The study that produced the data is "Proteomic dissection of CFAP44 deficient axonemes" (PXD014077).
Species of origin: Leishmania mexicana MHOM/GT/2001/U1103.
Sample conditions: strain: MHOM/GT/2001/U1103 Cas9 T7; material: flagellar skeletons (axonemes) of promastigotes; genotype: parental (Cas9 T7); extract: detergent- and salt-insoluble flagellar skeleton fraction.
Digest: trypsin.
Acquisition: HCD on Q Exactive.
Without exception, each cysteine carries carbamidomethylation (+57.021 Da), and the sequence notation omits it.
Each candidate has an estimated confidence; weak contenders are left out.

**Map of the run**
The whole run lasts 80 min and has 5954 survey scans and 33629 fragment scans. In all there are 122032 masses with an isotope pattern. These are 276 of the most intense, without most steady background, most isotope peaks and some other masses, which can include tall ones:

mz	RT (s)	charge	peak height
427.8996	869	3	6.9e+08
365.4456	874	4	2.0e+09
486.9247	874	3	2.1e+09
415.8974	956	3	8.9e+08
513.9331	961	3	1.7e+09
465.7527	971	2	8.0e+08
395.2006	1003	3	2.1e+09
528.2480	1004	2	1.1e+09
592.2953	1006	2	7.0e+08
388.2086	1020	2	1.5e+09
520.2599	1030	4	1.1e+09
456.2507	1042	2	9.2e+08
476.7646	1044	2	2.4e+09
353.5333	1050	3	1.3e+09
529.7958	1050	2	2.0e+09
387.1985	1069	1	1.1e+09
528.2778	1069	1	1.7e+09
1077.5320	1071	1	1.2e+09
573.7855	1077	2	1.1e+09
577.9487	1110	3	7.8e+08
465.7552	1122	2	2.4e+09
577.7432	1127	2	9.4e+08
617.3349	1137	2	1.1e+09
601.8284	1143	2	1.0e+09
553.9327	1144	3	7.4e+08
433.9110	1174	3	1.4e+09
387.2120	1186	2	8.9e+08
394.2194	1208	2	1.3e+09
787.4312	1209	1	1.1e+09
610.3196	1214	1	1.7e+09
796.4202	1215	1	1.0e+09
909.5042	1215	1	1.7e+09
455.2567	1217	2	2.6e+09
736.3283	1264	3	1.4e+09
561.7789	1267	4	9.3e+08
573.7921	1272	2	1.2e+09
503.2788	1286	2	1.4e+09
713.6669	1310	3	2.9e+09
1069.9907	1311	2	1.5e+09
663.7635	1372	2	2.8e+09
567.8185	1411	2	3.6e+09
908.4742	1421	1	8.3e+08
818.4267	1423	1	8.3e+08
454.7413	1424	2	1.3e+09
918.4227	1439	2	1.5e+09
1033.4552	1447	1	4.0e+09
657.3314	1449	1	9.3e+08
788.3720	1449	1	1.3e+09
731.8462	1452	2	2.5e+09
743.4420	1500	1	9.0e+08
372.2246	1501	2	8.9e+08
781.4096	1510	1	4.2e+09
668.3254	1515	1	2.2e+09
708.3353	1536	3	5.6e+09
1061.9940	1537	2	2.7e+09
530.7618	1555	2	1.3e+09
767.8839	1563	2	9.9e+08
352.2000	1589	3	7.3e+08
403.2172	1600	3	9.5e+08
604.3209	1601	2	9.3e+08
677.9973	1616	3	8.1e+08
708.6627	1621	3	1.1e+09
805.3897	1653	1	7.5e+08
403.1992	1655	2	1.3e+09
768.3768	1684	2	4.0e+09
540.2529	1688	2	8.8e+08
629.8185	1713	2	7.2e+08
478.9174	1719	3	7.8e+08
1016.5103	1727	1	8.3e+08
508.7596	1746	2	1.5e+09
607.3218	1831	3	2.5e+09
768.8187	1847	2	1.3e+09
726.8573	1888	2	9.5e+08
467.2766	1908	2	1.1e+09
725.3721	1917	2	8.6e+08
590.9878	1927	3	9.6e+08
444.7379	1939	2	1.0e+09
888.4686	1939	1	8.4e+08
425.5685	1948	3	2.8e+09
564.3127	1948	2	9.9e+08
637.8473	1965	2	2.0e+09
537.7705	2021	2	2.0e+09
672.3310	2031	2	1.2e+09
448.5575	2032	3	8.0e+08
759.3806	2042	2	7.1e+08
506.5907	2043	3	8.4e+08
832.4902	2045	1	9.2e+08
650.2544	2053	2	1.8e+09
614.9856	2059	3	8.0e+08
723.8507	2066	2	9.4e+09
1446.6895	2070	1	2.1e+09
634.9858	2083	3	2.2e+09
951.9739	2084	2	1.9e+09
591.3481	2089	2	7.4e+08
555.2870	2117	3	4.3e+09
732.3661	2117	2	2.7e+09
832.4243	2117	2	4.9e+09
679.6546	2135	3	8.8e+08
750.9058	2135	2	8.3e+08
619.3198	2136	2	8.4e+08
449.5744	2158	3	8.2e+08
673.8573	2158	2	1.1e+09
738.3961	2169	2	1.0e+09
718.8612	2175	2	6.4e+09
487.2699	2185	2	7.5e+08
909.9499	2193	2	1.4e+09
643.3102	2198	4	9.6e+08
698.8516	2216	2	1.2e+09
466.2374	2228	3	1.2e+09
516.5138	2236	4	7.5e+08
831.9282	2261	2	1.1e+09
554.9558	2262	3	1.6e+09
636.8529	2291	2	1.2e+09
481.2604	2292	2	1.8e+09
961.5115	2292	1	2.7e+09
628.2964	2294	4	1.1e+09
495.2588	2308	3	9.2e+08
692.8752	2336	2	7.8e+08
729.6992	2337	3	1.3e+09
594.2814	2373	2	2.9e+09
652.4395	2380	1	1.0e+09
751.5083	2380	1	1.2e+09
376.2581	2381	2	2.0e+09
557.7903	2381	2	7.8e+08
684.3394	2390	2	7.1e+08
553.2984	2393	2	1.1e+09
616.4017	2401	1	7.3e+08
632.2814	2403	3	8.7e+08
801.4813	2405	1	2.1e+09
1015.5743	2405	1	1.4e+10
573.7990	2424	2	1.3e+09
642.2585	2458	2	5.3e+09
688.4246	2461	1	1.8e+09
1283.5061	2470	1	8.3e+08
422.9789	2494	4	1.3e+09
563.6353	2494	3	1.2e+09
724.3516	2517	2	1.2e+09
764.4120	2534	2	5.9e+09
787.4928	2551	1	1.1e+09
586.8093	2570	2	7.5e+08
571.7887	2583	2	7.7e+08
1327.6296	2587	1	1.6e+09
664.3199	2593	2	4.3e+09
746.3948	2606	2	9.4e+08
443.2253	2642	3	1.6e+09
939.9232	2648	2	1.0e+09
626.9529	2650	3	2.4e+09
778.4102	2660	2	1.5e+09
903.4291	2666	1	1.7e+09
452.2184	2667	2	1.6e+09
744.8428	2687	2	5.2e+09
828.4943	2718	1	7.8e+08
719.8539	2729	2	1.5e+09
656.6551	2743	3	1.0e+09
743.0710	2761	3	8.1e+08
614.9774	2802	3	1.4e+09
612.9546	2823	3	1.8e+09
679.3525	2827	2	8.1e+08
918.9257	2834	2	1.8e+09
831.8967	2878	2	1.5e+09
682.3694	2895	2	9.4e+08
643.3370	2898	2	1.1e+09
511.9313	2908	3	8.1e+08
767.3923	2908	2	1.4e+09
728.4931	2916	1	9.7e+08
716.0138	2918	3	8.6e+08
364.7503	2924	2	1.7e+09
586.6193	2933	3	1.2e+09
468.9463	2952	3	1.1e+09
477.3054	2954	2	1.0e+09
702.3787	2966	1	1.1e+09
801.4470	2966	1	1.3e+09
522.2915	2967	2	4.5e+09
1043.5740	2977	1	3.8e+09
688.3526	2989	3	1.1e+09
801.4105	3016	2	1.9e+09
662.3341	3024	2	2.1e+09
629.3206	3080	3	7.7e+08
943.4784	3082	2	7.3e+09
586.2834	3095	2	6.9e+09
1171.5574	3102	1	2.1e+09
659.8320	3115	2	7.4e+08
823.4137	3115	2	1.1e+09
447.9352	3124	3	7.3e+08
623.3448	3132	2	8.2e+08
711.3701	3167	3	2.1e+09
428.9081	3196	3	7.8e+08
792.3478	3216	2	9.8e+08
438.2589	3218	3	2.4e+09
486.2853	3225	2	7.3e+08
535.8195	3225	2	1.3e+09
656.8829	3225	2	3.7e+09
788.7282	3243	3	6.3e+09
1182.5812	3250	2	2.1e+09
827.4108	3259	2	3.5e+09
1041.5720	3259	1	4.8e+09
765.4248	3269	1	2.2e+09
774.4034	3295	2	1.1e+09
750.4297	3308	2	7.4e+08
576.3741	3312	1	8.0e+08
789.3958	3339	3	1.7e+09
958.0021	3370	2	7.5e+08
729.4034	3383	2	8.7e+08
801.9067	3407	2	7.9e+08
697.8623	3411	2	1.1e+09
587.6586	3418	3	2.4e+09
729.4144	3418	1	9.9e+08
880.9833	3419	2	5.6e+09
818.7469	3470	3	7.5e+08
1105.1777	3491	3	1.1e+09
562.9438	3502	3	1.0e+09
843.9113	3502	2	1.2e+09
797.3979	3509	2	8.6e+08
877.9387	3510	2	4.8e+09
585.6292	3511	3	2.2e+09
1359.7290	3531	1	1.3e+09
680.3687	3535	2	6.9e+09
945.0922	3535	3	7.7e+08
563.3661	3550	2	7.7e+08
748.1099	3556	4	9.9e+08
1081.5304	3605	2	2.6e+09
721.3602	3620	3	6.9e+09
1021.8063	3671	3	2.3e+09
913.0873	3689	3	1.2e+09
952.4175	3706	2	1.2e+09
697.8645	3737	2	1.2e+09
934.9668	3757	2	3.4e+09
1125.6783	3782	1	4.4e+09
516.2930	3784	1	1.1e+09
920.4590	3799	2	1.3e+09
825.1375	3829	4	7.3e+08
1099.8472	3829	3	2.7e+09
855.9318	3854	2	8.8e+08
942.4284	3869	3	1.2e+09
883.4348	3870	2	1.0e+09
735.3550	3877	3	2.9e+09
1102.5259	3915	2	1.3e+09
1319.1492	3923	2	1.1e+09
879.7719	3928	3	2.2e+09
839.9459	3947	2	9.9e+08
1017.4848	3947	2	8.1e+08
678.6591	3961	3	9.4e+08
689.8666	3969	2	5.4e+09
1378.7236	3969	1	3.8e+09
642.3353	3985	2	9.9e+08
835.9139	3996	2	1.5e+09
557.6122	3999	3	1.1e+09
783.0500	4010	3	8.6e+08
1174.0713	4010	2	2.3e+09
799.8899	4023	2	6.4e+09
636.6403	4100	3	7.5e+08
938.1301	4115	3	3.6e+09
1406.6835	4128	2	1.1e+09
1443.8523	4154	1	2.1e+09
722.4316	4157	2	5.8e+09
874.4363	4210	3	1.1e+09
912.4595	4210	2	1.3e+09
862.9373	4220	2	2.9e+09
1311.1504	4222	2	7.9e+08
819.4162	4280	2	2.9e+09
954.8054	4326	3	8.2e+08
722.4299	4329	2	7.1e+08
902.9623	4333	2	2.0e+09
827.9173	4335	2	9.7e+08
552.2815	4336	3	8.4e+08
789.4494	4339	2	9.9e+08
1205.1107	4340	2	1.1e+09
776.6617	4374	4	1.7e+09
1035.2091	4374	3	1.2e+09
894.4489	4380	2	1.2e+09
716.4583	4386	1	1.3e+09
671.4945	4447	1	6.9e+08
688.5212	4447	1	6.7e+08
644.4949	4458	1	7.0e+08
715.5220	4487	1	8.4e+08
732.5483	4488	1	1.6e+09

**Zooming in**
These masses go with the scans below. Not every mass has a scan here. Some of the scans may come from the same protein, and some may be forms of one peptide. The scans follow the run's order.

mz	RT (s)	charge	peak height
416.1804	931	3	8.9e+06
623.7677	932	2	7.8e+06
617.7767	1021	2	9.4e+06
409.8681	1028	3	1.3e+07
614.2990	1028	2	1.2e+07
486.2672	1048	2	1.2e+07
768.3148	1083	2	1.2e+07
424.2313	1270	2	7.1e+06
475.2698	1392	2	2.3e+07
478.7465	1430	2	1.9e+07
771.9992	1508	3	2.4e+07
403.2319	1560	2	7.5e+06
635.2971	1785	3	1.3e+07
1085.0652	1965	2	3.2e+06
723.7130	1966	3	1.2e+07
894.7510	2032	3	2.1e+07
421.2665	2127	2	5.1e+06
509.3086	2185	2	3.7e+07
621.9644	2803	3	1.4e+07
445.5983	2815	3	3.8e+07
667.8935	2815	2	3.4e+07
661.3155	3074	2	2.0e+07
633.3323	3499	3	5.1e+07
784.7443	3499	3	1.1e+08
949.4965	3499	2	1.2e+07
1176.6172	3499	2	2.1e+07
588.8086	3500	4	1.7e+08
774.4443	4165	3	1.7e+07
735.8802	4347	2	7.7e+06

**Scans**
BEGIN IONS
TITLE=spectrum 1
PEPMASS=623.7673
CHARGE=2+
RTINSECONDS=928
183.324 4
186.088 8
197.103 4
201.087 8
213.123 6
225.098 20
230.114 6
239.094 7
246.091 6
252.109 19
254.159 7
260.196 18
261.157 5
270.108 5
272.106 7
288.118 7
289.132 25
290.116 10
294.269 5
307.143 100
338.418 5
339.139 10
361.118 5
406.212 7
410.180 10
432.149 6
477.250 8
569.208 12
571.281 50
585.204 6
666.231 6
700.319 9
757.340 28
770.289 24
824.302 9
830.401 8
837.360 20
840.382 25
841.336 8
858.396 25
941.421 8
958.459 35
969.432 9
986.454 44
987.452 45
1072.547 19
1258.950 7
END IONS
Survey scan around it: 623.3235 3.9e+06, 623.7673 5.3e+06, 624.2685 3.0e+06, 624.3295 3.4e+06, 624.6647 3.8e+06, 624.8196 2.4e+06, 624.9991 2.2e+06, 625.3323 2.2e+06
Proposed sequence: NASHNMDAVCK
Confidence: 99%
Source protein: TOG domain-containing protein (LMXM_18_0820, E9ARL9)
Peaks accounted for: b(2) (186.088); y(2)-18 (289.132); y(2)-17 (290.116); y(2) (307.143); int(SHN) (339.139); int(NMD) (361.118); y(3) (406.212); b(4) (410.180); y(4) (477.250); b(7) (770.289); b(8)-17 (824.302); y(7) (837.360)

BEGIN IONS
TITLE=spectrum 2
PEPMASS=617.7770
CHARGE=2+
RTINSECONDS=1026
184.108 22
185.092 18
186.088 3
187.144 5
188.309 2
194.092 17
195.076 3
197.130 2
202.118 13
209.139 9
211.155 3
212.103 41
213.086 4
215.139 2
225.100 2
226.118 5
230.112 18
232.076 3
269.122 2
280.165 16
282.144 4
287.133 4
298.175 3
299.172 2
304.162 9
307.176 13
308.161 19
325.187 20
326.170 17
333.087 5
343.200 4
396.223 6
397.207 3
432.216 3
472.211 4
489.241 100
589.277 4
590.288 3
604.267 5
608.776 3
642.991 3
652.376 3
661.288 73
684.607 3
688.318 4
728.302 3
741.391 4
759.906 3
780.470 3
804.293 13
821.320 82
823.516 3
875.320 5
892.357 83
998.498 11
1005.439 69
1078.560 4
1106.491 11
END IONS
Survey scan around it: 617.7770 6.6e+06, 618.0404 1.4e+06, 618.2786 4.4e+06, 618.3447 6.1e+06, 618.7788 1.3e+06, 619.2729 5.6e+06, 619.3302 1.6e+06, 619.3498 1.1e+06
Proposed sequence: QTLACGDGQER
Confidence: 99%
Source protein: TOG domain-containing protein (LMXM_18_0820, E9ARL9)
Peaks accounted for: int(GQ) (186.088); int(TL-28) (187.144); int(TL-18) (197.130); a(2) (202.118); b(2)-18 (212.103); b(2)-17 (213.086); int(TL) (215.139); b(2) (230.112); int(AC) (232.076); y(2)-17 (287.133); y(2) (304.162); b(3)-18 (325.187); b(3)-17 (326.170); int(CGD) (333.087); b(3) (343.200); b(4)-18 (396.223); b(4)-17 (397.207); y(3) (432.216); y(4)-17 (472.211); y(4) (489.241); y(5) (604.267); prec-18^2+ (608.776); y(6) (661.288); b(7)-18 (728.302); y(7)-17 (804.293); y(7) (821.320); y(8)-17 (875.320); y(8) (892.357); y(9) (1005.439); y(10) (1106.491)

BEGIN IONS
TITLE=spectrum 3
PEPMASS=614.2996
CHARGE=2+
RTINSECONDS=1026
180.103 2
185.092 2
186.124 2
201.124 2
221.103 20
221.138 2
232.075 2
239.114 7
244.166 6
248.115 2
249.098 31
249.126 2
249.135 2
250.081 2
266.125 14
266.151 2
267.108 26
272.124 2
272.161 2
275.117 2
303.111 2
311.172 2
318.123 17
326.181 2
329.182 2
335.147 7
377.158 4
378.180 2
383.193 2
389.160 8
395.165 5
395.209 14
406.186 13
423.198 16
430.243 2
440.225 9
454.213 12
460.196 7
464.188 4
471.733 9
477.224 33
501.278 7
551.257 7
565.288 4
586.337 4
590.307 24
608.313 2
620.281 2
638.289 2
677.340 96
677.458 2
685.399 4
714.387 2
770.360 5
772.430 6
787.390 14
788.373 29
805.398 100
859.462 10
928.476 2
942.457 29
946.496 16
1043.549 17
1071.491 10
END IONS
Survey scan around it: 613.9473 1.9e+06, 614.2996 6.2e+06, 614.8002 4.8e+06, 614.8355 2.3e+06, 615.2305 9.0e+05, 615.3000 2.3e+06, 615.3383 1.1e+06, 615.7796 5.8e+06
Proposed sequence: GVEHQSIAACR
Confidence: 99%
Source protein: TOG domain-containing protein (LMXM_18_0820, E9ARL9)
Peaks accounted for: int(SI) (201.124); int(AC) (232.075); int(EH-28) (239.114); int(EH-18) (249.098); int(HQ) (266.125); int(EH) (267.108); int(SIA) (272.161); int(AAC) (303.111); int(QSI-18) (311.172); y(2)-17 (318.123); int(QSI) (329.182); y(2) (335.147); int(EHQ-18) (377.158); y(3)-17 (389.160); int(EHQ) (395.165); y(3) (406.186); b(4) (423.198); y(4)-17 (460.196); y(8)^2+ (471.733); y(4) (477.224); b(5) (551.257); y(5) (590.307); b(6)-18 (620.281); b(6) (638.289); y(6) (677.340); y(7)-18 (787.390); y(7)-17 (788.373); y(7) (805.398); y(8) (942.457); y(9) (1071.491)

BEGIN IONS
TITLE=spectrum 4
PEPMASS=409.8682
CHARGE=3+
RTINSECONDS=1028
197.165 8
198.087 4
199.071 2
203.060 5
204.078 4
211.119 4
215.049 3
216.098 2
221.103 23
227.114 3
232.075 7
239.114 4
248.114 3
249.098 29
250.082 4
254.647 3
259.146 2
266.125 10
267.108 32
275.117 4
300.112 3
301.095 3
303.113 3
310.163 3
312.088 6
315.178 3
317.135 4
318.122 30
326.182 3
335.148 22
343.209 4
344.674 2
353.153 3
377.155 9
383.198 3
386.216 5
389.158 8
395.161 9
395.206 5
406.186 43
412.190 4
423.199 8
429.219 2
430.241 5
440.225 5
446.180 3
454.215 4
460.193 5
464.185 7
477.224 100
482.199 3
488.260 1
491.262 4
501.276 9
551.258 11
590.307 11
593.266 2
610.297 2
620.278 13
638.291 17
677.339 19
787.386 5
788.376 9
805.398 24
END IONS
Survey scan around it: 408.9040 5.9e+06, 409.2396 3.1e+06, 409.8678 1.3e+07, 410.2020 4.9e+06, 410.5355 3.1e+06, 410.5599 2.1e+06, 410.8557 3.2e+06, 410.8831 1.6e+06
The same neutral mass as scan 3, at another charge and at about the same time. Recurring here: scan 3's b(5), b(6), y(2), y(3), y(4), y(5), y(6) and y(7).
Proposed sequence: GVEHQSIAACR
Confidence: 99%
Source protein: TOG domain-containing protein (LMXM_18_0820, E9ARL9)
Peaks accounted for: int(QS-18) (198.087); int(AC-28) (204.078); int(QS) (216.098); int(AC) (232.075); y(4)^2+ (239.114); int(EH-18) (249.098); int(HQ) (266.125); int(EH) (267.108); int(AAC) (303.113); y(2)-17 (318.122); y(2) (335.148); int(HQS) (353.153); y(3)-17 (389.158); a(4) (395.206); y(3) (406.186); b(4) (423.199); y(4)-17 (460.193); y(4) (477.224); int(EHQS) (482.199); b(5) (551.258); y(5) (590.307); a(6) (610.297); b(6)-18 (620.278); b(6) (638.291); y(6) (677.339); y(7)-18 (787.386); y(7)-17 (788.376); y(7) (805.398)

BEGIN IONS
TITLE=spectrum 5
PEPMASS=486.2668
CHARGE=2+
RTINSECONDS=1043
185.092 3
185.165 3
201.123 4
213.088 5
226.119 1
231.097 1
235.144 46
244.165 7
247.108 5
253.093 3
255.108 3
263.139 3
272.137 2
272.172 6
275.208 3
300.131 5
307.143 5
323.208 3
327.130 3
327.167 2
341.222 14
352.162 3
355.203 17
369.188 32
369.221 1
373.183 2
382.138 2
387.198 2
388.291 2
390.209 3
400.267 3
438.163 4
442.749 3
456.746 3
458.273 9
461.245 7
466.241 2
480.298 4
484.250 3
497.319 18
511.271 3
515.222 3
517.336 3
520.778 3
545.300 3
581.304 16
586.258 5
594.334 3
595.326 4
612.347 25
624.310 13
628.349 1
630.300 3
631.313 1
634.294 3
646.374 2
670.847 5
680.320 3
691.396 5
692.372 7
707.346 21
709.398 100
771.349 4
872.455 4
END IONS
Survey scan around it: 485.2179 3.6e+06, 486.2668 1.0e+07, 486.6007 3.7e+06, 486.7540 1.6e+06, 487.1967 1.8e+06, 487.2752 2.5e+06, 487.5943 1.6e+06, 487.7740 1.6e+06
Proposed sequence: VYPDRPPK
Confidence: 90%
Source protein: TOG domain-containing protein (LMXM_18_0820, E9ARL9)
Peaks accounted for: int(PD-28) (185.092); int(PD) (213.088); a(2) (235.144); y(2) (244.165); b(2) (263.139); int(DR) (272.137); y(3)-18 (323.208); y(3) (341.222); y(6)^2+ (355.203); int(PDR) (369.188); int(PDRP) (466.241); y(4)-17 (480.298); y(4) (497.319); y(5)-18 (594.334); y(5)-17 (595.326); y(5) (612.347); b(5) (631.313); y(6)-18 (691.396); y(6)-17 (692.372); y(6) (709.398); y(7) (872.455)

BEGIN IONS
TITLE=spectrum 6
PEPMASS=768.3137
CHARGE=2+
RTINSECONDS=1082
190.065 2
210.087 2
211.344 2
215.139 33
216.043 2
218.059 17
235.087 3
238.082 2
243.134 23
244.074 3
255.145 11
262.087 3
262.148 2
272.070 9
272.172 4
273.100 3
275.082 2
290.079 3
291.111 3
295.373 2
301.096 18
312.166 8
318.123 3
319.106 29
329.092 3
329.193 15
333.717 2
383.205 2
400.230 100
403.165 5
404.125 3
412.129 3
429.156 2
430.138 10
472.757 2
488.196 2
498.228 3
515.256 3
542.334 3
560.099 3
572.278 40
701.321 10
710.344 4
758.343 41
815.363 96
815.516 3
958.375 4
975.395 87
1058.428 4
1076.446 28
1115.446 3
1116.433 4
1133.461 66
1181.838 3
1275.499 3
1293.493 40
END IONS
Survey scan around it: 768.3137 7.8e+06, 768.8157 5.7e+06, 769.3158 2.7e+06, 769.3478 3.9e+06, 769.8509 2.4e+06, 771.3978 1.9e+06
Proposed sequence: LECGTCGGEGDAGPR
Confidence: 99%
Source protein: EF-hand domain-containing protein (LMXM_34_4060, E9B6T5)
Peaks accounted for: int(CG-28) (190.065); a(2) (215.139); int(CG) (218.059); b(2) (243.134); int(TC-18) (244.074); y(2)-17 (255.145); int(TC) (262.087); int(EC-18) (272.070); y(2) (272.172); int(CGG) (275.082); int(EC) (290.079); int(CGT-18) (301.096); y(3)-17 (312.166); int(CGT) (319.106); y(3) (329.193); y(4)-17 (383.205); y(4) (400.230); b(3) (403.165); int(CGGE) (404.125); y(10)^2+ (488.196); y(5)-17 (498.228); y(5) (515.256); y(6) (572.278); y(7) (701.321); y(8) (758.343); y(9) (815.363); y(10)-17 (958.375); y(10) (975.395); y(11)-18 (1058.428); y(11) (1076.446); y(12)-18 (1115.446); y(12)-17 (1116.433); y(12) (1133.461); y(13) (1293.493)

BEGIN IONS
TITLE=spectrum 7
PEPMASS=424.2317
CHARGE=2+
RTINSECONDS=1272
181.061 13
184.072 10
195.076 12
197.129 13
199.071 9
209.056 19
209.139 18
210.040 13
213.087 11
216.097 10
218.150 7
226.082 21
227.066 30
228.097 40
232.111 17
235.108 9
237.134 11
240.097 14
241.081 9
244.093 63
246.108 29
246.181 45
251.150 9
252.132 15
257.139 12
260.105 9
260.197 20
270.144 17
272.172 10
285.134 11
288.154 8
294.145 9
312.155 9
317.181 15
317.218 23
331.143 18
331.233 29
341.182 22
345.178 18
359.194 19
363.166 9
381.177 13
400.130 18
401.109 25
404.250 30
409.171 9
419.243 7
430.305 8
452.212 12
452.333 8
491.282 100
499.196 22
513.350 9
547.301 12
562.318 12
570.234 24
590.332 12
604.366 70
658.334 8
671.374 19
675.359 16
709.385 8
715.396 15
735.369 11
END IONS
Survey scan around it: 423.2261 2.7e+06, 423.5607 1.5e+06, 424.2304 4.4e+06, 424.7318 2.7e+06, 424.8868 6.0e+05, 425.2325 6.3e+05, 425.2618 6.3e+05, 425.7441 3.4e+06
Proposed sequence: DQLSSAVK
Confidence: 99%
Source protein: TOG domain-containing protein (LMXM_18_0820, E9ARL9)
Peaks accounted for: a(2) (216.097); b(2)-18 (226.082); b(2)-17 (227.066); int(SSA-18) (228.097); b(2) (244.093); int(SSA) (246.108); y(2) (246.181); int(LSS-18) (270.144); int(LSS) (288.154); y(3) (317.218); int(SSAV) (345.178); int(LSSA) (359.194); y(4) (404.250); y(5) (491.282); y(6) (604.366); y(7)-17 (715.396)

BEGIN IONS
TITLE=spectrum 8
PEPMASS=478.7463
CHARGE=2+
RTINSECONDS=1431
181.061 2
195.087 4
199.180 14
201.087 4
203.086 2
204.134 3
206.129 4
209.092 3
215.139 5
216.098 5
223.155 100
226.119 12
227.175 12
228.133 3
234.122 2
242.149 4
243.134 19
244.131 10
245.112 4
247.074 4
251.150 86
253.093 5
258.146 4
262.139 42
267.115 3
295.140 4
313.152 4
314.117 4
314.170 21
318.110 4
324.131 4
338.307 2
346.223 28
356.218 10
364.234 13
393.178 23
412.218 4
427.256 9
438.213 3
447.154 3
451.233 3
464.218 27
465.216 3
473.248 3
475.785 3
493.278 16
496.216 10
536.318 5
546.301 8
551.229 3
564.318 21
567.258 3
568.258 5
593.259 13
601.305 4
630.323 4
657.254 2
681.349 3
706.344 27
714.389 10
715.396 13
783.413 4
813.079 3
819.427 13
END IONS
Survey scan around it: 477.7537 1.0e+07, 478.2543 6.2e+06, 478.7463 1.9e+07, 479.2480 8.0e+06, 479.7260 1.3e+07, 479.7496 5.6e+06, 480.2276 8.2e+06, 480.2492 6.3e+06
Proposed sequence: HLIEAMDK
Confidence: 99%
Source protein: TOG domain-containing protein (LMXM_18_0820, E9ARL9)
Peaks accounted for: int(LI-28) (199.180); int(EA) (201.087); int(AM) (203.086); int(IE-28) (215.139); a(2) (223.155); int(LI) (227.175); int(IE) (243.134); y(2)-18 (244.131); y(2)-17 (245.112); int(MD) (247.074); b(2) (251.150); y(2) (262.139); int(IEA) (314.170); int(AMD) (318.110); b(3)-18 (346.223); int(LIE) (356.218); b(3) (364.234); y(3) (393.178); int(LIEA) (427.256); int(EAMD) (447.154); y(4) (464.218); b(4) (493.278); a(5) (536.318); b(5)-18 (546.301); b(5) (564.318); y(5) (593.259); y(6) (706.344); y(7) (819.427)

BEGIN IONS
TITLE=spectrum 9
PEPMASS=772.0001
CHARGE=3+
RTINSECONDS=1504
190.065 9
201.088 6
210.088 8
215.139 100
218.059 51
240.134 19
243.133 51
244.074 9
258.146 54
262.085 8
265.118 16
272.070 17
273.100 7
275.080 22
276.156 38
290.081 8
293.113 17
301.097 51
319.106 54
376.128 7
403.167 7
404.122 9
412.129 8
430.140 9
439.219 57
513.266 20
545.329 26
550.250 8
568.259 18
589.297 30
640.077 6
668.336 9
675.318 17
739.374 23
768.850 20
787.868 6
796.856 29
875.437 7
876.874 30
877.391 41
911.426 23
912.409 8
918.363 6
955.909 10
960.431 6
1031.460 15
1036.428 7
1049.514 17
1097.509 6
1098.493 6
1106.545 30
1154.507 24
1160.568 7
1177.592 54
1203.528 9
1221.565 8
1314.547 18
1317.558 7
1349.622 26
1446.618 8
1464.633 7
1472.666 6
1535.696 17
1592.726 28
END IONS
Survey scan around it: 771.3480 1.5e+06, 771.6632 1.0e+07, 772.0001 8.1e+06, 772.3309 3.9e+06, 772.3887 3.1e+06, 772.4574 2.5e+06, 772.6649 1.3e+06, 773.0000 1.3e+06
Proposed sequence: LECGTCGGEGDAGPREVEYEK isolated at M+1
Confidence: 99%
Source protein: EF-hand domain-containing protein (LMXM_34_4060, E9B6T5)
Peaks accounted for: int(CG-28) (190.065); a(2) (215.139); int(CG) (218.059); b(2) (243.133); int(TC-18) (244.074); y(2)-18 (258.146); int(TC) (262.085); int(EY-28) (265.118); int(EC-18) (272.070); int(CGG) (275.080); y(2) (276.156); int(EC) (290.081); int(EY) (293.113); int(CGT-18) (301.097); int(CGT) (319.106); int(GTCG) (376.128); b(3) (403.167); int(CGGE) (404.122); y(3) (439.219); y(4)-18 (550.250); y(4) (568.259); y(10)^2+ (589.297); y(12)^2+ (675.318); y(15)-18^2+ (787.868); y(15)^2+ (796.856); y(16)^2+ (876.874); y(18)^2+ (955.909); y(8) (1049.514); y(9) (1106.545); y(10)-17 (1160.568); y(10) (1177.592); y(12) (1349.622); y(14) (1535.696); y(15) (1592.726)

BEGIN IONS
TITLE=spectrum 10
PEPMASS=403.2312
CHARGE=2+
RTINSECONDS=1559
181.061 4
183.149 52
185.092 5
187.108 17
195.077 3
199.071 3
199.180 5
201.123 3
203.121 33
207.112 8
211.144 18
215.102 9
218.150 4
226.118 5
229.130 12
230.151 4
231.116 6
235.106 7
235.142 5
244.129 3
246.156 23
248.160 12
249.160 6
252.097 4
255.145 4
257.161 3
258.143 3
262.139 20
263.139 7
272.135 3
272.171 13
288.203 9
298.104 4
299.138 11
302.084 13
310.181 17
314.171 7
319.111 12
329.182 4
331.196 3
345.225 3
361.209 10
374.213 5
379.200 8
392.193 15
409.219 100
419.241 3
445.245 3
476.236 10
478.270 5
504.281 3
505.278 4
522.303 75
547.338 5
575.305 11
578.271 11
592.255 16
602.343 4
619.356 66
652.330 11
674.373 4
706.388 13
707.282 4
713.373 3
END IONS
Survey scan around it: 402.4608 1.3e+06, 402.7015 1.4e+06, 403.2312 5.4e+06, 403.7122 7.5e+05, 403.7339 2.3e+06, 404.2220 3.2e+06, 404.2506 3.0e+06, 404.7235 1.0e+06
Proposed sequence: VSPIYAR
Confidence: 99%
Source protein: TOG domain-containing protein (LMXM_18_0820, E9ARL9)
Peaks accounted for: int(PI-28) (183.149); int(SP) (185.092); b(2) (187.108); int(YA-28) (207.112); int(PI) (211.144); y(2)-17 (229.130); int(YA) (235.106); y(2) (246.156); y(5)^2+ (310.181); y(3)-17 (392.193); y(3) (409.219); int(PIYA) (445.245); y(4)-17 (505.278); y(4) (522.303); y(5) (619.356); y(6) (706.388)

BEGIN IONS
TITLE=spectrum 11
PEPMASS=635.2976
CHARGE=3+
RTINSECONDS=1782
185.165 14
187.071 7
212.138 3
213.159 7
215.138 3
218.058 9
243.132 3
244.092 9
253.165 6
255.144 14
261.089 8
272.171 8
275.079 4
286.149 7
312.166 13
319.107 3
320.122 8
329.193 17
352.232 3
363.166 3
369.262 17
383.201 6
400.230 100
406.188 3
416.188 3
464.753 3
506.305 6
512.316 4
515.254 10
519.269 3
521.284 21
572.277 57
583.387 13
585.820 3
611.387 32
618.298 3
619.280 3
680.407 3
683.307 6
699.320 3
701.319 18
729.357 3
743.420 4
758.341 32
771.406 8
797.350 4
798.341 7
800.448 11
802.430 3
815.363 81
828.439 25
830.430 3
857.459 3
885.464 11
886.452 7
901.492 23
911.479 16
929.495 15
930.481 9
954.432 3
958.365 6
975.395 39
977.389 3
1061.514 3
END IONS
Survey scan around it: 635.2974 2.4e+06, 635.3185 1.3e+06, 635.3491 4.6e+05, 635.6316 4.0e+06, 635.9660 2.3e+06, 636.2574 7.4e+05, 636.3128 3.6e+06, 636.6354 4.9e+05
Compared with scan 6, the neutral mass is about 368.26 Da heavier. Shared peaks include scan 6's y(3), y(4), y(5), y(6), y(7), y(8), y(9) and y(10). Moved by the same mass: that scan's b(2) to 611.387 (b(5) here).
Proposed sequence: VLRLECGTCGGEGDAGPR
Confidence: 99%
Source protein: EF-hand domain-containing protein (LMXM_34_4060, E9B6T5)
Peaks accounted for: a(2) (185.165); int(GE) (187.071); b(2) (213.159); int(LE-28) (215.138); int(CG) (218.058); int(LE) (243.132); int(GGE) (244.092); y(2)-17 (255.144); y(2) (272.171); int(CGG) (275.079); y(3)-17 (312.166); int(CGT) (319.107); y(3) (329.193); b(3)-17 (352.232); b(3) (369.262); y(4)-17 (383.201); y(4) (400.230); int(LRLE) (512.316); y(5) (515.254); y(6) (572.277); b(5) (611.387); y(7)-18 (683.307); y(7) (701.319); y(8) (758.341); y(9)-18 (797.350); y(9)-17 (798.341); a(7) (800.448); y(9) (815.363); b(7) (828.439); a(8) (901.492); b(8)-18 (911.479); b(8) (929.495); y(10)-17 (958.365); y(10) (975.395)

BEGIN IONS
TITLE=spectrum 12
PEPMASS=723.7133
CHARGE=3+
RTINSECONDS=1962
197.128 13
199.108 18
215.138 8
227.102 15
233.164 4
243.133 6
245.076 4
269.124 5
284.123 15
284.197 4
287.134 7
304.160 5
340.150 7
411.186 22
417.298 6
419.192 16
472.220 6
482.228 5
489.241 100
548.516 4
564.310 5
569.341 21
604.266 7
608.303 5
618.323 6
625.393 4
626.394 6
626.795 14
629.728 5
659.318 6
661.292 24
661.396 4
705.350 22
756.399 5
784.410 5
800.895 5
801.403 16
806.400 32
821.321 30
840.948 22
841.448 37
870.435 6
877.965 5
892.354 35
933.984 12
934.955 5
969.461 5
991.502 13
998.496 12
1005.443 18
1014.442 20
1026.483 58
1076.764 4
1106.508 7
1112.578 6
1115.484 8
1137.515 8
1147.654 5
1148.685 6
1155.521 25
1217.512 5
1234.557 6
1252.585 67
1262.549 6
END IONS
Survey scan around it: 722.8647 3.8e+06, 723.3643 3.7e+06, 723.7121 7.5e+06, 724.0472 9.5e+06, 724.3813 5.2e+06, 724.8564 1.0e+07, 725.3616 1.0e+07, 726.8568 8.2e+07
Compared with scan 2, the neutral mass is about 934.58 Da heavier. Recurring here: that scan's y(2), y(4), y(5), y(6), y(7), y(8), y(9) and y(10).
Proposed sequence: AVLERPLRQTLACGDGQER
Confidence: 99%
Source protein: TOG domain-containing protein (LMXM_18_0820, E9ARL9)
Peaks accounted for: b(3) (284.197); y(2)-17 (287.134); y(2) (304.160); y(4)-17 (472.220); y(4) (489.241); b(5) (569.341); y(5) (604.266); y(6) (661.292); y(14)^2+ (800.895); y(7) (821.321); b(15)^2+ (840.948); b(15)^2+ isotope (841.448); y(15)-17^2+ (870.435); y(8) (892.354); y(16)-17^2+ (934.955); y(17)-17^2+ (991.502); y(9) (1005.443); y(10) (1106.508); b(10)-17 (1147.654); y(11)-17 (1217.512); y(11) (1234.557)

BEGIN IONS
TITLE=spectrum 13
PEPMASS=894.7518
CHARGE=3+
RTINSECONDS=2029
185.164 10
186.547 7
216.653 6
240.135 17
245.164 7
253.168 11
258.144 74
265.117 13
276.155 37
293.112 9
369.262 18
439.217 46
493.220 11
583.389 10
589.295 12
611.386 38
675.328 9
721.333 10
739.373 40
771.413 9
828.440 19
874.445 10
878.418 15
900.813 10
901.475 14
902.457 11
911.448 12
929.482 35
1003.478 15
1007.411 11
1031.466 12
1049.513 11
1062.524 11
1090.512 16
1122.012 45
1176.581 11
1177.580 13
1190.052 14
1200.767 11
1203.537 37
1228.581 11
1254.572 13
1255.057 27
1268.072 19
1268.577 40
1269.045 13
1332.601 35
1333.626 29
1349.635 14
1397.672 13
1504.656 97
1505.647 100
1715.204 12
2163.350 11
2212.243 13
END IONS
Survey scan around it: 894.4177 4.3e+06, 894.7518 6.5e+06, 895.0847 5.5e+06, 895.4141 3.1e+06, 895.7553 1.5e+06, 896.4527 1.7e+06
Proposed sequence: VLRLECGTCGGEGDAGPREVEYEK isolated at M+1
Confidence: 99%
Source protein: EF-hand domain-containing protein (LMXM_34_4060, E9B6T5)
Peaks accounted for: a(2) (185.164); y(2)-18 (258.144); int(EY-28) (265.117); y(2) (276.155); int(EY) (293.112); b(3) (369.262); y(3) (439.217); a(5) (583.389); y(10)^2+ (589.295); b(5) (611.386); y(12)^2+ (675.328); b(6) (771.413); b(7) (828.440); b(8) (929.482); y(8) (1049.513); b(21)^2+ (1122.012); y(10) (1177.580); b(11) (1203.537); b(23)^2+ (1268.072); b(23)^2+ isotope (1268.577); b(12) (1332.601); y(12) (1349.635); b(14) (1504.656); b(14) isotope (1505.647)

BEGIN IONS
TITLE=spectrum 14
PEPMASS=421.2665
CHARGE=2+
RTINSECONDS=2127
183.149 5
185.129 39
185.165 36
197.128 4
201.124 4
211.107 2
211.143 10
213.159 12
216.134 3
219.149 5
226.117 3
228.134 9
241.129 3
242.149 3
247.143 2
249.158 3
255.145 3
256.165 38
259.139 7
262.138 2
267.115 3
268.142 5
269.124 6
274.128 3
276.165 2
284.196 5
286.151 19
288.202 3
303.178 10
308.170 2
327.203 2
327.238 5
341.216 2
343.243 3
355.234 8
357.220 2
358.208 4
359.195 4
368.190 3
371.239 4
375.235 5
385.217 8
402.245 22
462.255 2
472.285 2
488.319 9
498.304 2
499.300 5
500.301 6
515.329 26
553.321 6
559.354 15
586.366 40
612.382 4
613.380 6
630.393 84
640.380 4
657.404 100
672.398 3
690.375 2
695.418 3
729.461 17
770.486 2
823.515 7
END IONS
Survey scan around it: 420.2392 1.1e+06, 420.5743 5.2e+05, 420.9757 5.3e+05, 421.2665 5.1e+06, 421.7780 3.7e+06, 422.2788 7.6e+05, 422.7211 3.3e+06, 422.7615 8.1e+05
Proposed sequence: ALAALVQR
Confidence: 99%
Source protein: TOG domain-containing protein (LMXM_18_0820, E9ARL9)
Peaks accounted for: b(2) (185.129); int(LV-28) (185.165); int(LV) (213.159); int(VQ) (228.134); b(3) (256.165); int(ALV) (284.196); y(2)-17 (286.151); y(2) (303.178); b(4) (327.203); int(LVQ) (341.216); int(AALV) (355.234); y(3)-17 (385.217); y(3) (402.245); y(4)-17 (498.304); y(4) (515.329); y(5) (586.366); y(6)-17 (640.380); y(6) (657.404); y(7) (770.486)

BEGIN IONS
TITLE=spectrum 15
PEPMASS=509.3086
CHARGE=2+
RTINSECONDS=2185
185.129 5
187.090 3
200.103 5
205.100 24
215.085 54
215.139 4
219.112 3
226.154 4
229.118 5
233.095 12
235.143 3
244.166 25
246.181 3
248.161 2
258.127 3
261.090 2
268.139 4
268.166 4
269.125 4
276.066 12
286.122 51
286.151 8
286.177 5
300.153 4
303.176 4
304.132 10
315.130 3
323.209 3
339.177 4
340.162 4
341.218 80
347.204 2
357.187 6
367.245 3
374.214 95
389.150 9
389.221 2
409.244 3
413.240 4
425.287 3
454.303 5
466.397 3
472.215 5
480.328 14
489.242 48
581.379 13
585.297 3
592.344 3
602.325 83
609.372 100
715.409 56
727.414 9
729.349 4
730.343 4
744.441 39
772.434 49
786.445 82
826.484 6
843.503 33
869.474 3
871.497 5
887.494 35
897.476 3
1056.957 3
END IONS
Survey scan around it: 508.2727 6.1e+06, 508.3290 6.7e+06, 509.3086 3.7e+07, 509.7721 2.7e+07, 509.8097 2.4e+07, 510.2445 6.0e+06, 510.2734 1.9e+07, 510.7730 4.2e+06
Proposed sequence: RPLLEYVK
Confidence: 98%
Source protein: TOG domain-containing protein (LMXM_18_0820, E9ARL9)
Peaks accounted for: y(2) (246.181); b(3) (367.245); y(6)-17^2+ (374.214); y(3) (409.244); b(4) (480.328); a(5) (581.379); b(5)-17 (592.344); b(5) (609.372); a(6) (744.441); b(6) (772.434); y(7)-18 (843.503); b(7) (871.497)
Probable second peptide in the scan: MTALLDAQR (2+, m/z 509.77): b(2) (233.095); y(2) (303.176); b(3) (304.132); y(4) (489.242); y(5) (602.325); y(6) (715.409); y(7) (786.445); y(8) (887.494)

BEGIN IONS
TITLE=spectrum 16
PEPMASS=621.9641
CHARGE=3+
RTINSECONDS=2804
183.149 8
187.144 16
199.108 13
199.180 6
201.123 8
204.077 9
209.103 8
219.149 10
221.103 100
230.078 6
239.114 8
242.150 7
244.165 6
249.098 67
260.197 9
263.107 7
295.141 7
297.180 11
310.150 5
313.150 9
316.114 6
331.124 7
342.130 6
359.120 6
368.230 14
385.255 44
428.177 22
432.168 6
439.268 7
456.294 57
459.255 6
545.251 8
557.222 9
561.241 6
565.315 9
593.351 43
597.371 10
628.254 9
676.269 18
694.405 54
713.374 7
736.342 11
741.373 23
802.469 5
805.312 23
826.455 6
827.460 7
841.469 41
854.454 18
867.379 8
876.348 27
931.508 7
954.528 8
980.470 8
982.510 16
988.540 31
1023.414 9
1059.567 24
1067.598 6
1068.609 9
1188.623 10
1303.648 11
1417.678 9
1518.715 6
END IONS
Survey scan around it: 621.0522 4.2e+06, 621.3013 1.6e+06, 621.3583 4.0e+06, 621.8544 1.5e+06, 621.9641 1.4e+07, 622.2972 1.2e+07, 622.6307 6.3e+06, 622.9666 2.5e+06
Proposed sequence: [Gln->pyro-Glu]-QHPTNDEAFFTHAPIR
Confidence: 99%
Source protein: TOG domain-containing protein (LMXM_18_0820, E9ARL9)
Peaks accounted for: int(PT) (199.108); int(HA) (209.103); a(2) (221.103); int(ND) (230.078); int(TH) (239.114); b(2) (249.098); int(FF) (295.141); y(5)^2+ (297.180); int(THA) (310.150); int(PTN) (313.150); int(DEA) (316.114); int(TND) (331.124); int(NDE) (359.120); y(3)-17 (368.230); y(3) (385.255); int(PTND) (428.177); y(4)-17 (439.268); y(4) (456.294); int(PTNDE) (557.222); b(5) (561.241); y(5) (593.351); int(PTNDEA) (628.254); b(6) (676.269); y(6) (694.405); b(7) (805.312); y(7) (841.469); b(8) (876.348); y(8) (988.540); b(9) (1023.414); y(9) (1059.567); y(10) (1188.623); y(11) (1303.648); y(12) (1417.678)

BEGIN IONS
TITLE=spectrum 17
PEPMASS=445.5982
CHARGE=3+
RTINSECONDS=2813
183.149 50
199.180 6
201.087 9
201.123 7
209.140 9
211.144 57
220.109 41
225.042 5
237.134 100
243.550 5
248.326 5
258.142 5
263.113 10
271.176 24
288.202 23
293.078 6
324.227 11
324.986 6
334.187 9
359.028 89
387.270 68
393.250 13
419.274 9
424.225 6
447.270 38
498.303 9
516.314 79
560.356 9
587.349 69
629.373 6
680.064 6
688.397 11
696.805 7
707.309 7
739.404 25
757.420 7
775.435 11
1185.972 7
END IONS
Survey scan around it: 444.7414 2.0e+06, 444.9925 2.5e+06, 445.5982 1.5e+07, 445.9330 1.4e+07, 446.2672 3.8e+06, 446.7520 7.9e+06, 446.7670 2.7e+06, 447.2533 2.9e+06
Proposed sequence: VHPLLSTAEVLR
Confidence: 99%
Source protein: TOG domain-containing protein (LMXM_18_0820, E9ARL9)
Peaks accounted for: int(PL-28) (183.149); int(AE) (201.087); int(LS) (201.123); a(2) (209.140); int(PL) (211.144); b(2) (237.134); y(2)-17 (271.176); y(2) (288.202); int(PLL) (324.227); b(3) (334.187); y(3) (387.270); a(4) (419.274); b(4) (447.270); y(4)-18 (498.303); y(4) (516.314); b(5) (560.356); y(5) (587.349); b(6)-18 (629.373); y(6) (688.397); y(7)-18 (757.420); y(7) (775.435)

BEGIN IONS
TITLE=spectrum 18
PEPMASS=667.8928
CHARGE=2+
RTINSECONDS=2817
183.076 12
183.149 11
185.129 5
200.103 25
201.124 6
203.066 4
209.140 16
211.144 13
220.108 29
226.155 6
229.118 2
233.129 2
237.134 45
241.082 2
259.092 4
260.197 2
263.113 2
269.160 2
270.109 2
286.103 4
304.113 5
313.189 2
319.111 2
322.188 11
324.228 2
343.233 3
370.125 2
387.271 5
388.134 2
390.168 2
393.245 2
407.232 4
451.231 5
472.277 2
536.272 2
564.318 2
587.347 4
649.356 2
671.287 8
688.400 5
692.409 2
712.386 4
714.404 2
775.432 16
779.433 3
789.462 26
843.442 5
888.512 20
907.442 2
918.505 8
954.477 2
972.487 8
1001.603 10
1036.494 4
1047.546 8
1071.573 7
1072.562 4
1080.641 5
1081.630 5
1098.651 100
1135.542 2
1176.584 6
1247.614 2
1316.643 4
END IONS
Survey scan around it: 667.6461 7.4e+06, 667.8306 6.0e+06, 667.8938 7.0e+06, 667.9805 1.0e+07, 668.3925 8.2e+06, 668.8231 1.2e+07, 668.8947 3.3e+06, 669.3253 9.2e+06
Same neutral mass as scan 17, at another charge and at about the same time. Recurring here: scan 17's b(2), y(3), y(5), y(6) and y(7).
Proposed sequence: VHPLLSTAEVLR
Confidence: 99%
Source protein: TOG domain-containing protein (LMXM_18_0820, E9ARL9)
Peaks accounted for: int(PL-28) (183.149); int(LS) (201.124); a(2) (209.140); int(PL) (211.144); int(EV) (229.118); b(2) (237.134); int(PLL) (324.228); y(3) (387.271); y(5) (587.347); y(6) (688.400); y(7) (775.432); y(8) (888.512); y(9) (1001.603); y(10)-18 (1080.641); y(10)-17 (1081.630); y(10) (1098.651)

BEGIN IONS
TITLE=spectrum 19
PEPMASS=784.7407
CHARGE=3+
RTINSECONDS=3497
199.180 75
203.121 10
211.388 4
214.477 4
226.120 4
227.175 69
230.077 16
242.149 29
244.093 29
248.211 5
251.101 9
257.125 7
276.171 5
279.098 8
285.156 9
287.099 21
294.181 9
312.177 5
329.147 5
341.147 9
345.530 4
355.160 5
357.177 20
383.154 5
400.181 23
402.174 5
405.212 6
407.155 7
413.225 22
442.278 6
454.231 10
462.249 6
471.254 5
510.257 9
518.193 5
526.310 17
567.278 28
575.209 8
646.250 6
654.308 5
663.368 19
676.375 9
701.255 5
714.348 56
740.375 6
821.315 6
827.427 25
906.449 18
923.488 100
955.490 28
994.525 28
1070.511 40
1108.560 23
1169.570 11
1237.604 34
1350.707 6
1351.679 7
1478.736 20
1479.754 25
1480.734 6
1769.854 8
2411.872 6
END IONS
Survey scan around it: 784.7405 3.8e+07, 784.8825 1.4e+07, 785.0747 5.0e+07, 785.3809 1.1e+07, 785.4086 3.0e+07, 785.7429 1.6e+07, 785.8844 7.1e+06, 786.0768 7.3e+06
Proposed sequence: LLLQDYQGALENAPYHLTHR
Confidence: 99%
Source protein: EF-hand domain-containing protein (LMXM_34_4060, E9B6T5)
Peaks accounted for: a(2) (199.180); b(2) (227.175); int(LQ) (242.149); int(QD) (244.093); int(DY-28) (251.101); int(QGA) (257.125); int(DY) (279.098); y(2) (312.177); int(LQD) (357.177); y(6)-17^2+ (405.212); int(QDY) (407.155); y(3) (413.225); y(7)^2+ (462.249); y(4) (526.310); y(5) (663.368); y(7)-17 (906.449); y(7) (923.488); y(8) (994.525); y(9) (1108.560); y(10) (1237.604); y(11) (1350.707); y(13) (1478.736); y(15) (1769.854)
Probable second peptide in the scan: LGNDVDGAIFGSEFK (2+, m/z 784.88): b(3) (285.156); y(2) (294.181); b(4) (400.181); y(4) (510.257); y(5) (567.278); y(6) (714.348); y(7) (827.427); y(9) (955.490); y(10) (1070.511)

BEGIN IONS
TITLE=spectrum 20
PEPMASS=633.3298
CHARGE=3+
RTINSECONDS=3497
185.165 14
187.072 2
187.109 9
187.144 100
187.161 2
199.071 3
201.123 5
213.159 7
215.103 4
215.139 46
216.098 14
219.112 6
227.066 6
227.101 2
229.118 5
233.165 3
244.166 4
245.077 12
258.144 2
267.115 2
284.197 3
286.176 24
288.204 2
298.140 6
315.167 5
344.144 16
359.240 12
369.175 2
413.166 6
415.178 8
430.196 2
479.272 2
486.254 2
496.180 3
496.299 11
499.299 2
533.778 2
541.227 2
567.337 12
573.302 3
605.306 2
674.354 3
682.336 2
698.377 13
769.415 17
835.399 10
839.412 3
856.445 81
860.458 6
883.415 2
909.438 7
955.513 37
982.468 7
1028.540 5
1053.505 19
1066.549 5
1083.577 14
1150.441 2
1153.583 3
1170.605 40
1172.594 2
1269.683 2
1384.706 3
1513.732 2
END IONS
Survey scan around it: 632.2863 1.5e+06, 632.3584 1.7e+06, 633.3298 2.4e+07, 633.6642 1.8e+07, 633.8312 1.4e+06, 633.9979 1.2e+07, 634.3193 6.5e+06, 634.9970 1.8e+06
Proposed sequence: TLAVEDVSQVSAMAHALR
Confidence: 99%
Source protein: TOG domain-containing protein (LMXM_18_0820, E9ARL9)
Peaks accounted for: int(VS) (187.109); a(2) (187.144); int(VE-28) (201.123); int(DV) (215.103); b(2) (215.139); int(SQ) (216.098); int(ED-18) (227.066); int(VE) (229.118); int(ED) (245.077); int(VSA) (258.144); int(LAV) (284.197); b(3) (286.176); y(2) (288.204); int(VSQ) (315.167); int(VED) (344.144); y(3) (359.240); int(DVSQ) (430.196); y(4)-17 (479.272); y(4) (496.299); y(10)-17^2+ (533.778); y(5) (567.337); y(6) (698.377); y(7) (769.415); y(8)-17 (839.412); y(8) (856.445); y(9) (955.513); y(10)-17 (1066.549); y(10) (1083.577); y(11)-17 (1153.583); y(11) (1170.605); y(12) (1269.683); y(13) (1384.706); y(14) (1513.732)

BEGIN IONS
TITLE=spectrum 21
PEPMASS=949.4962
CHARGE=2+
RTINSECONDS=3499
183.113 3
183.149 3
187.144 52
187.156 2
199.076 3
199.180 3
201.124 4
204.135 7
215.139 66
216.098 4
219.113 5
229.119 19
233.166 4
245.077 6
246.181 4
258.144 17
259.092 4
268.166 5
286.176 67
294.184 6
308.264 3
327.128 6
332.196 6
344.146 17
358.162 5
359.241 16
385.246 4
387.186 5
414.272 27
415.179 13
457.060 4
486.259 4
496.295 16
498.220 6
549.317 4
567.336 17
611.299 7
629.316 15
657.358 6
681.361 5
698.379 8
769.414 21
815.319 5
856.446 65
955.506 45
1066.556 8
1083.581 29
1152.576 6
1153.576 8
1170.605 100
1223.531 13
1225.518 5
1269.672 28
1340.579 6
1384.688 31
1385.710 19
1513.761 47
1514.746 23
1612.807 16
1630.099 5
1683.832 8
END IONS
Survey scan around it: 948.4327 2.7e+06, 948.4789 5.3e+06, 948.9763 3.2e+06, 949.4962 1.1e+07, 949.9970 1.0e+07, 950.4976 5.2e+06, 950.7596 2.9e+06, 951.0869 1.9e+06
The same neutral mass as scan 20, at another charge and at about the same time. The peaks in common include that scan's y(7), y(8), y(9), y(10), y(11), y(12), y(13) and y(14).
Proposed sequence: TLAVEDVSQVSAMAHALR
Confidence: 99%
Source protein: TOG domain-containing protein (LMXM_18_0820, E9ARL9)
Peaks accounted for: a(2) (187.144); int(VE-28) (201.124); b(2) (215.139); int(SQ) (216.098); int(VE) (229.119); int(ED) (245.077); int(VSA) (258.144); b(3)-18 (268.166); b(3) (286.176); int(VED) (344.146); y(3) (359.241); b(4) (385.246); int(AVED) (415.179); y(4) (496.295); y(5) (567.336); b(6)-18 (611.299); b(6) (629.316); y(6)-17 (681.361); y(6) (698.379); y(7) (769.414); y(8) (856.446); y(9) (955.506); y(10)-17 (1066.556); y(10) (1083.581); y(11)-18 (1152.576); y(11)-17 (1153.576); y(11) (1170.605); y(12) (1269.672); y(13) (1384.688); y(14) (1513.761); y(15) (1612.807); y(16) (1683.832)

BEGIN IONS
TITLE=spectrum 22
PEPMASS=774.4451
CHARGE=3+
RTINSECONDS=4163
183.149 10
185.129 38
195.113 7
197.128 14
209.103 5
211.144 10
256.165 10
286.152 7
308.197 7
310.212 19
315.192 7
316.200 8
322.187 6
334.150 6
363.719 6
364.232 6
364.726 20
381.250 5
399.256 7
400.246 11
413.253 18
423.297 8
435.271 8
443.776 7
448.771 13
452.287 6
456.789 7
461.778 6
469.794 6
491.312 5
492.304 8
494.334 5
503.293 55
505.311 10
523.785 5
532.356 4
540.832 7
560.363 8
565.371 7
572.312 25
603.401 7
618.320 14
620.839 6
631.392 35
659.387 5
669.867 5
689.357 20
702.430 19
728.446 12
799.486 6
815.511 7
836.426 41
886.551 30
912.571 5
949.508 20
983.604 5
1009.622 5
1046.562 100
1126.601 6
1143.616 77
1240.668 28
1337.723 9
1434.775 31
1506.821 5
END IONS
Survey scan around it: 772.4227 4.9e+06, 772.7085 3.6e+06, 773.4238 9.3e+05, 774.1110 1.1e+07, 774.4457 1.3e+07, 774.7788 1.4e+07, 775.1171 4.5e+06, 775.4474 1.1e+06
Proposed sequence: LAAPVLLHAPPPPPLFADTVQR isolated at M+1
Confidence: 99%
Source protein: TOG domain-containing protein (LMXM_18_0820, E9ARL9)
Peaks accounted for: int(PL-28) (183.149); b(2) (185.129); int(PP) (195.113); int(PV) (197.128); int(HA) (209.103); int(PL) (211.144); b(3) (256.165); y(2)-17 (286.152); int(PPL) (308.197); int(PVL) (310.212); int(LHA) (322.187); int(LLH) (364.232); int(APVL) (381.250); b(8)-18^2+ (399.256); int(PVLL) (423.297); int(LLHA) (435.271); b(9)^2+ (443.776); b(5) (452.287); b(10)^2+ (492.304); y(4) (503.293); y(9)^2+ (523.785); b(11)^2+ (540.832); b(6) (565.371); y(10)^2+ (572.312); y(5) (618.320); y(11)^2+ (620.839); int(PVLLHA) (631.392); y(6) (689.357); b(8) (815.511); y(7) (836.426); b(9) (886.551); y(8) (949.508); b(10) (983.604); y(9) (1046.562); y(10) (1143.616); y(11) (1240.668); y(12) (1337.723); y(13) (1434.775)

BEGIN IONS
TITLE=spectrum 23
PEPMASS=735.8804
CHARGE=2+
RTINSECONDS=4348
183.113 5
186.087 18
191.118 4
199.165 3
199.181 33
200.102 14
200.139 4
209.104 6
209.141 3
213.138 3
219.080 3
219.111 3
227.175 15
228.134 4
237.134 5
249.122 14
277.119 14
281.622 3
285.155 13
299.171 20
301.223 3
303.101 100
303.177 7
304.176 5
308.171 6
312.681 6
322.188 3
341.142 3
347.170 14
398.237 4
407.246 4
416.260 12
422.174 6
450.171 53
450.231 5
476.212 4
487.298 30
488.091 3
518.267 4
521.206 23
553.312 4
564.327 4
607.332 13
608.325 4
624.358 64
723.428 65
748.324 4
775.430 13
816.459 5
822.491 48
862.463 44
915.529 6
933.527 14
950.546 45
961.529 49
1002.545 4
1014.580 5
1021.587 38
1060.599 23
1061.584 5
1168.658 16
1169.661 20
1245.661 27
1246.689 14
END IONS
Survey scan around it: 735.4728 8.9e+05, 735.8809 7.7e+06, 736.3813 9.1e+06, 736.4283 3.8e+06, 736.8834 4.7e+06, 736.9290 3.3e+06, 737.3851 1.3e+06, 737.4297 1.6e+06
Proposed sequence: [Acetyl]-MEFAQVVHALQR
Confidence: 99%
Source protein: TOG domain-containing protein (LMXM_18_0820, E9ARL9)
Peaks accounted for: int(FA-28) (191.118); int(AQ) (200.102); int(QV-28) (200.139); int(HA) (209.104); int(VH-28) (209.141); int(FA) (219.111); int(QV) (228.134); int(VH) (237.134); int(EF-28) (249.122); int(EF) (277.119); int(AQV) (299.171); b(2) (303.101); y(2) (303.177); int(VHA) (308.171); int(HAL) (322.188); int(FAQ) (347.170); int(AQVV) (398.237); y(3) (416.260); a(3) (422.174); b(3) (450.171); int(EFAQ) (476.212); y(4) (487.298); b(4) (521.206); y(5)-17 (607.332); y(5) (624.358); y(6) (723.428); b(6) (748.324); y(7) (822.491); y(8)-17 (933.527); y(8) (950.546); y(9) (1021.587); y(10) (1168.658); y(10) isotope (1169.661)

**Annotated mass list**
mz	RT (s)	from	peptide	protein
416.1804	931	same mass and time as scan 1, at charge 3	NASHNMDAVCK	TOG domain-containing protein (E9ARL9)
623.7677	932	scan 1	NASHNMDAVCK	TOG domain-containing protein (E9ARL9)
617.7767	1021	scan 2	QTLACGDGQER	TOG domain-containing protein (E9ARL9)
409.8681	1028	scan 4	GVEHQSIAACR	TOG domain-containing protein (E9ARL9)
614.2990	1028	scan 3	GVEHQSIAACR	TOG domain-containing protein (E9ARL9)
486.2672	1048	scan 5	VYPDRPPK	TOG domain-containing protein (E9ARL9)
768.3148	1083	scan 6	LECGTCGGEGDAGPR	EF-hand domain-containing protein (E9B6T5)
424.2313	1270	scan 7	DQLSSAVK	TOG domain-containing protein (E9ARL9)
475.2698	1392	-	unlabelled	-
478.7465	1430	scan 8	HLIEAMDK	TOG domain-containing protein (E9ARL9)
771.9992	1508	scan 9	LECGTCGGEGDAGPREVEYEK isolated at M+1	EF-hand domain-containing protein (E9B6T5)
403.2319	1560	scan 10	VSPIYAR	TOG domain-containing protein (E9ARL9)
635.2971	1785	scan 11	VLRLECGTCGGEGDAGPR	EF-hand domain-containing protein (E9B6T5)
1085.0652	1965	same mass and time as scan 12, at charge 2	AVLERPLRQTLACGDGQER	TOG domain-containing protein (E9ARL9)
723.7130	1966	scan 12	AVLERPLRQTLACGDGQER	TOG domain-containing protein (E9ARL9)
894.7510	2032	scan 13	VLRLECGTCGGEGDAGPREVEYEK isolated at M+1	EF-hand domain-containing protein (E9B6T5)
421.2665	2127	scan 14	ALAALVQR	TOG domain-containing protein (E9ARL9)
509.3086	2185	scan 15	RPLLEYVK	TOG domain-containing protein (E9ARL9)
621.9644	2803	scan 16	[Gln->pyro-Glu]-QHPTNDEAFFTHAPIR	TOG domain-containing protein (E9ARL9)
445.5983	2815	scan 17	VHPLLSTAEVLR	TOG domain-containing protein (E9ARL9)
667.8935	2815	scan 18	VHPLLSTAEVLR	TOG domain-containing protein (E9ARL9)
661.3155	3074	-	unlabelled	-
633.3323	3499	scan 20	TLAVEDVSQVSAMAHALR	TOG domain-containing protein (E9ARL9)
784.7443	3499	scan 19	LLLQDYQGALENAPYHLTHR	EF-hand domain-containing protein (E9B6T5)
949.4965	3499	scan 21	TLAVEDVSQVSAMAHALR	TOG domain-containing protein (E9ARL9)
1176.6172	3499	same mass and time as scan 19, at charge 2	LLLQDYQGALENAPYHLTHR	EF-hand domain-containing protein (E9B6T5)
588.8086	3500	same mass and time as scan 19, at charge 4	LLLQDYQGALENAPYHLTHR	EF-hand domain-containing protein (E9B6T5)
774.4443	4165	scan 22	LAAPVLLHAPPPPPLFADTVQR isolated at M+1	TOG domain-containing protein (E9ARL9)
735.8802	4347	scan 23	[Acetyl]-MEFAQVVHALQR	TOG domain-containing protein (E9ARL9)

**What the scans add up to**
- Scans 1, 2, 3, 4, 5, 7, 8, 10, 12, 14, 15, 16, 17, 18, 20, 21, 22 and 23: 15 peptides of TOG domain-containing protein (LMXM_18_0820, E9ARL9). These scans cover residues 1-12, 149-170, 207-214, 229-244, 253-263, 292-299, 393-399, 568-579, 620-627, 724-742, 754-772, 838-845 and 969-986 of its 2661 residues.
- Scans 6, 9, 11, 13 and 19: 5 peptides of EF-hand domain-containing protein (LMXM_34_4060, E9B6T5). These scans cover residues 209-228 and 232-255 of its 279 residues.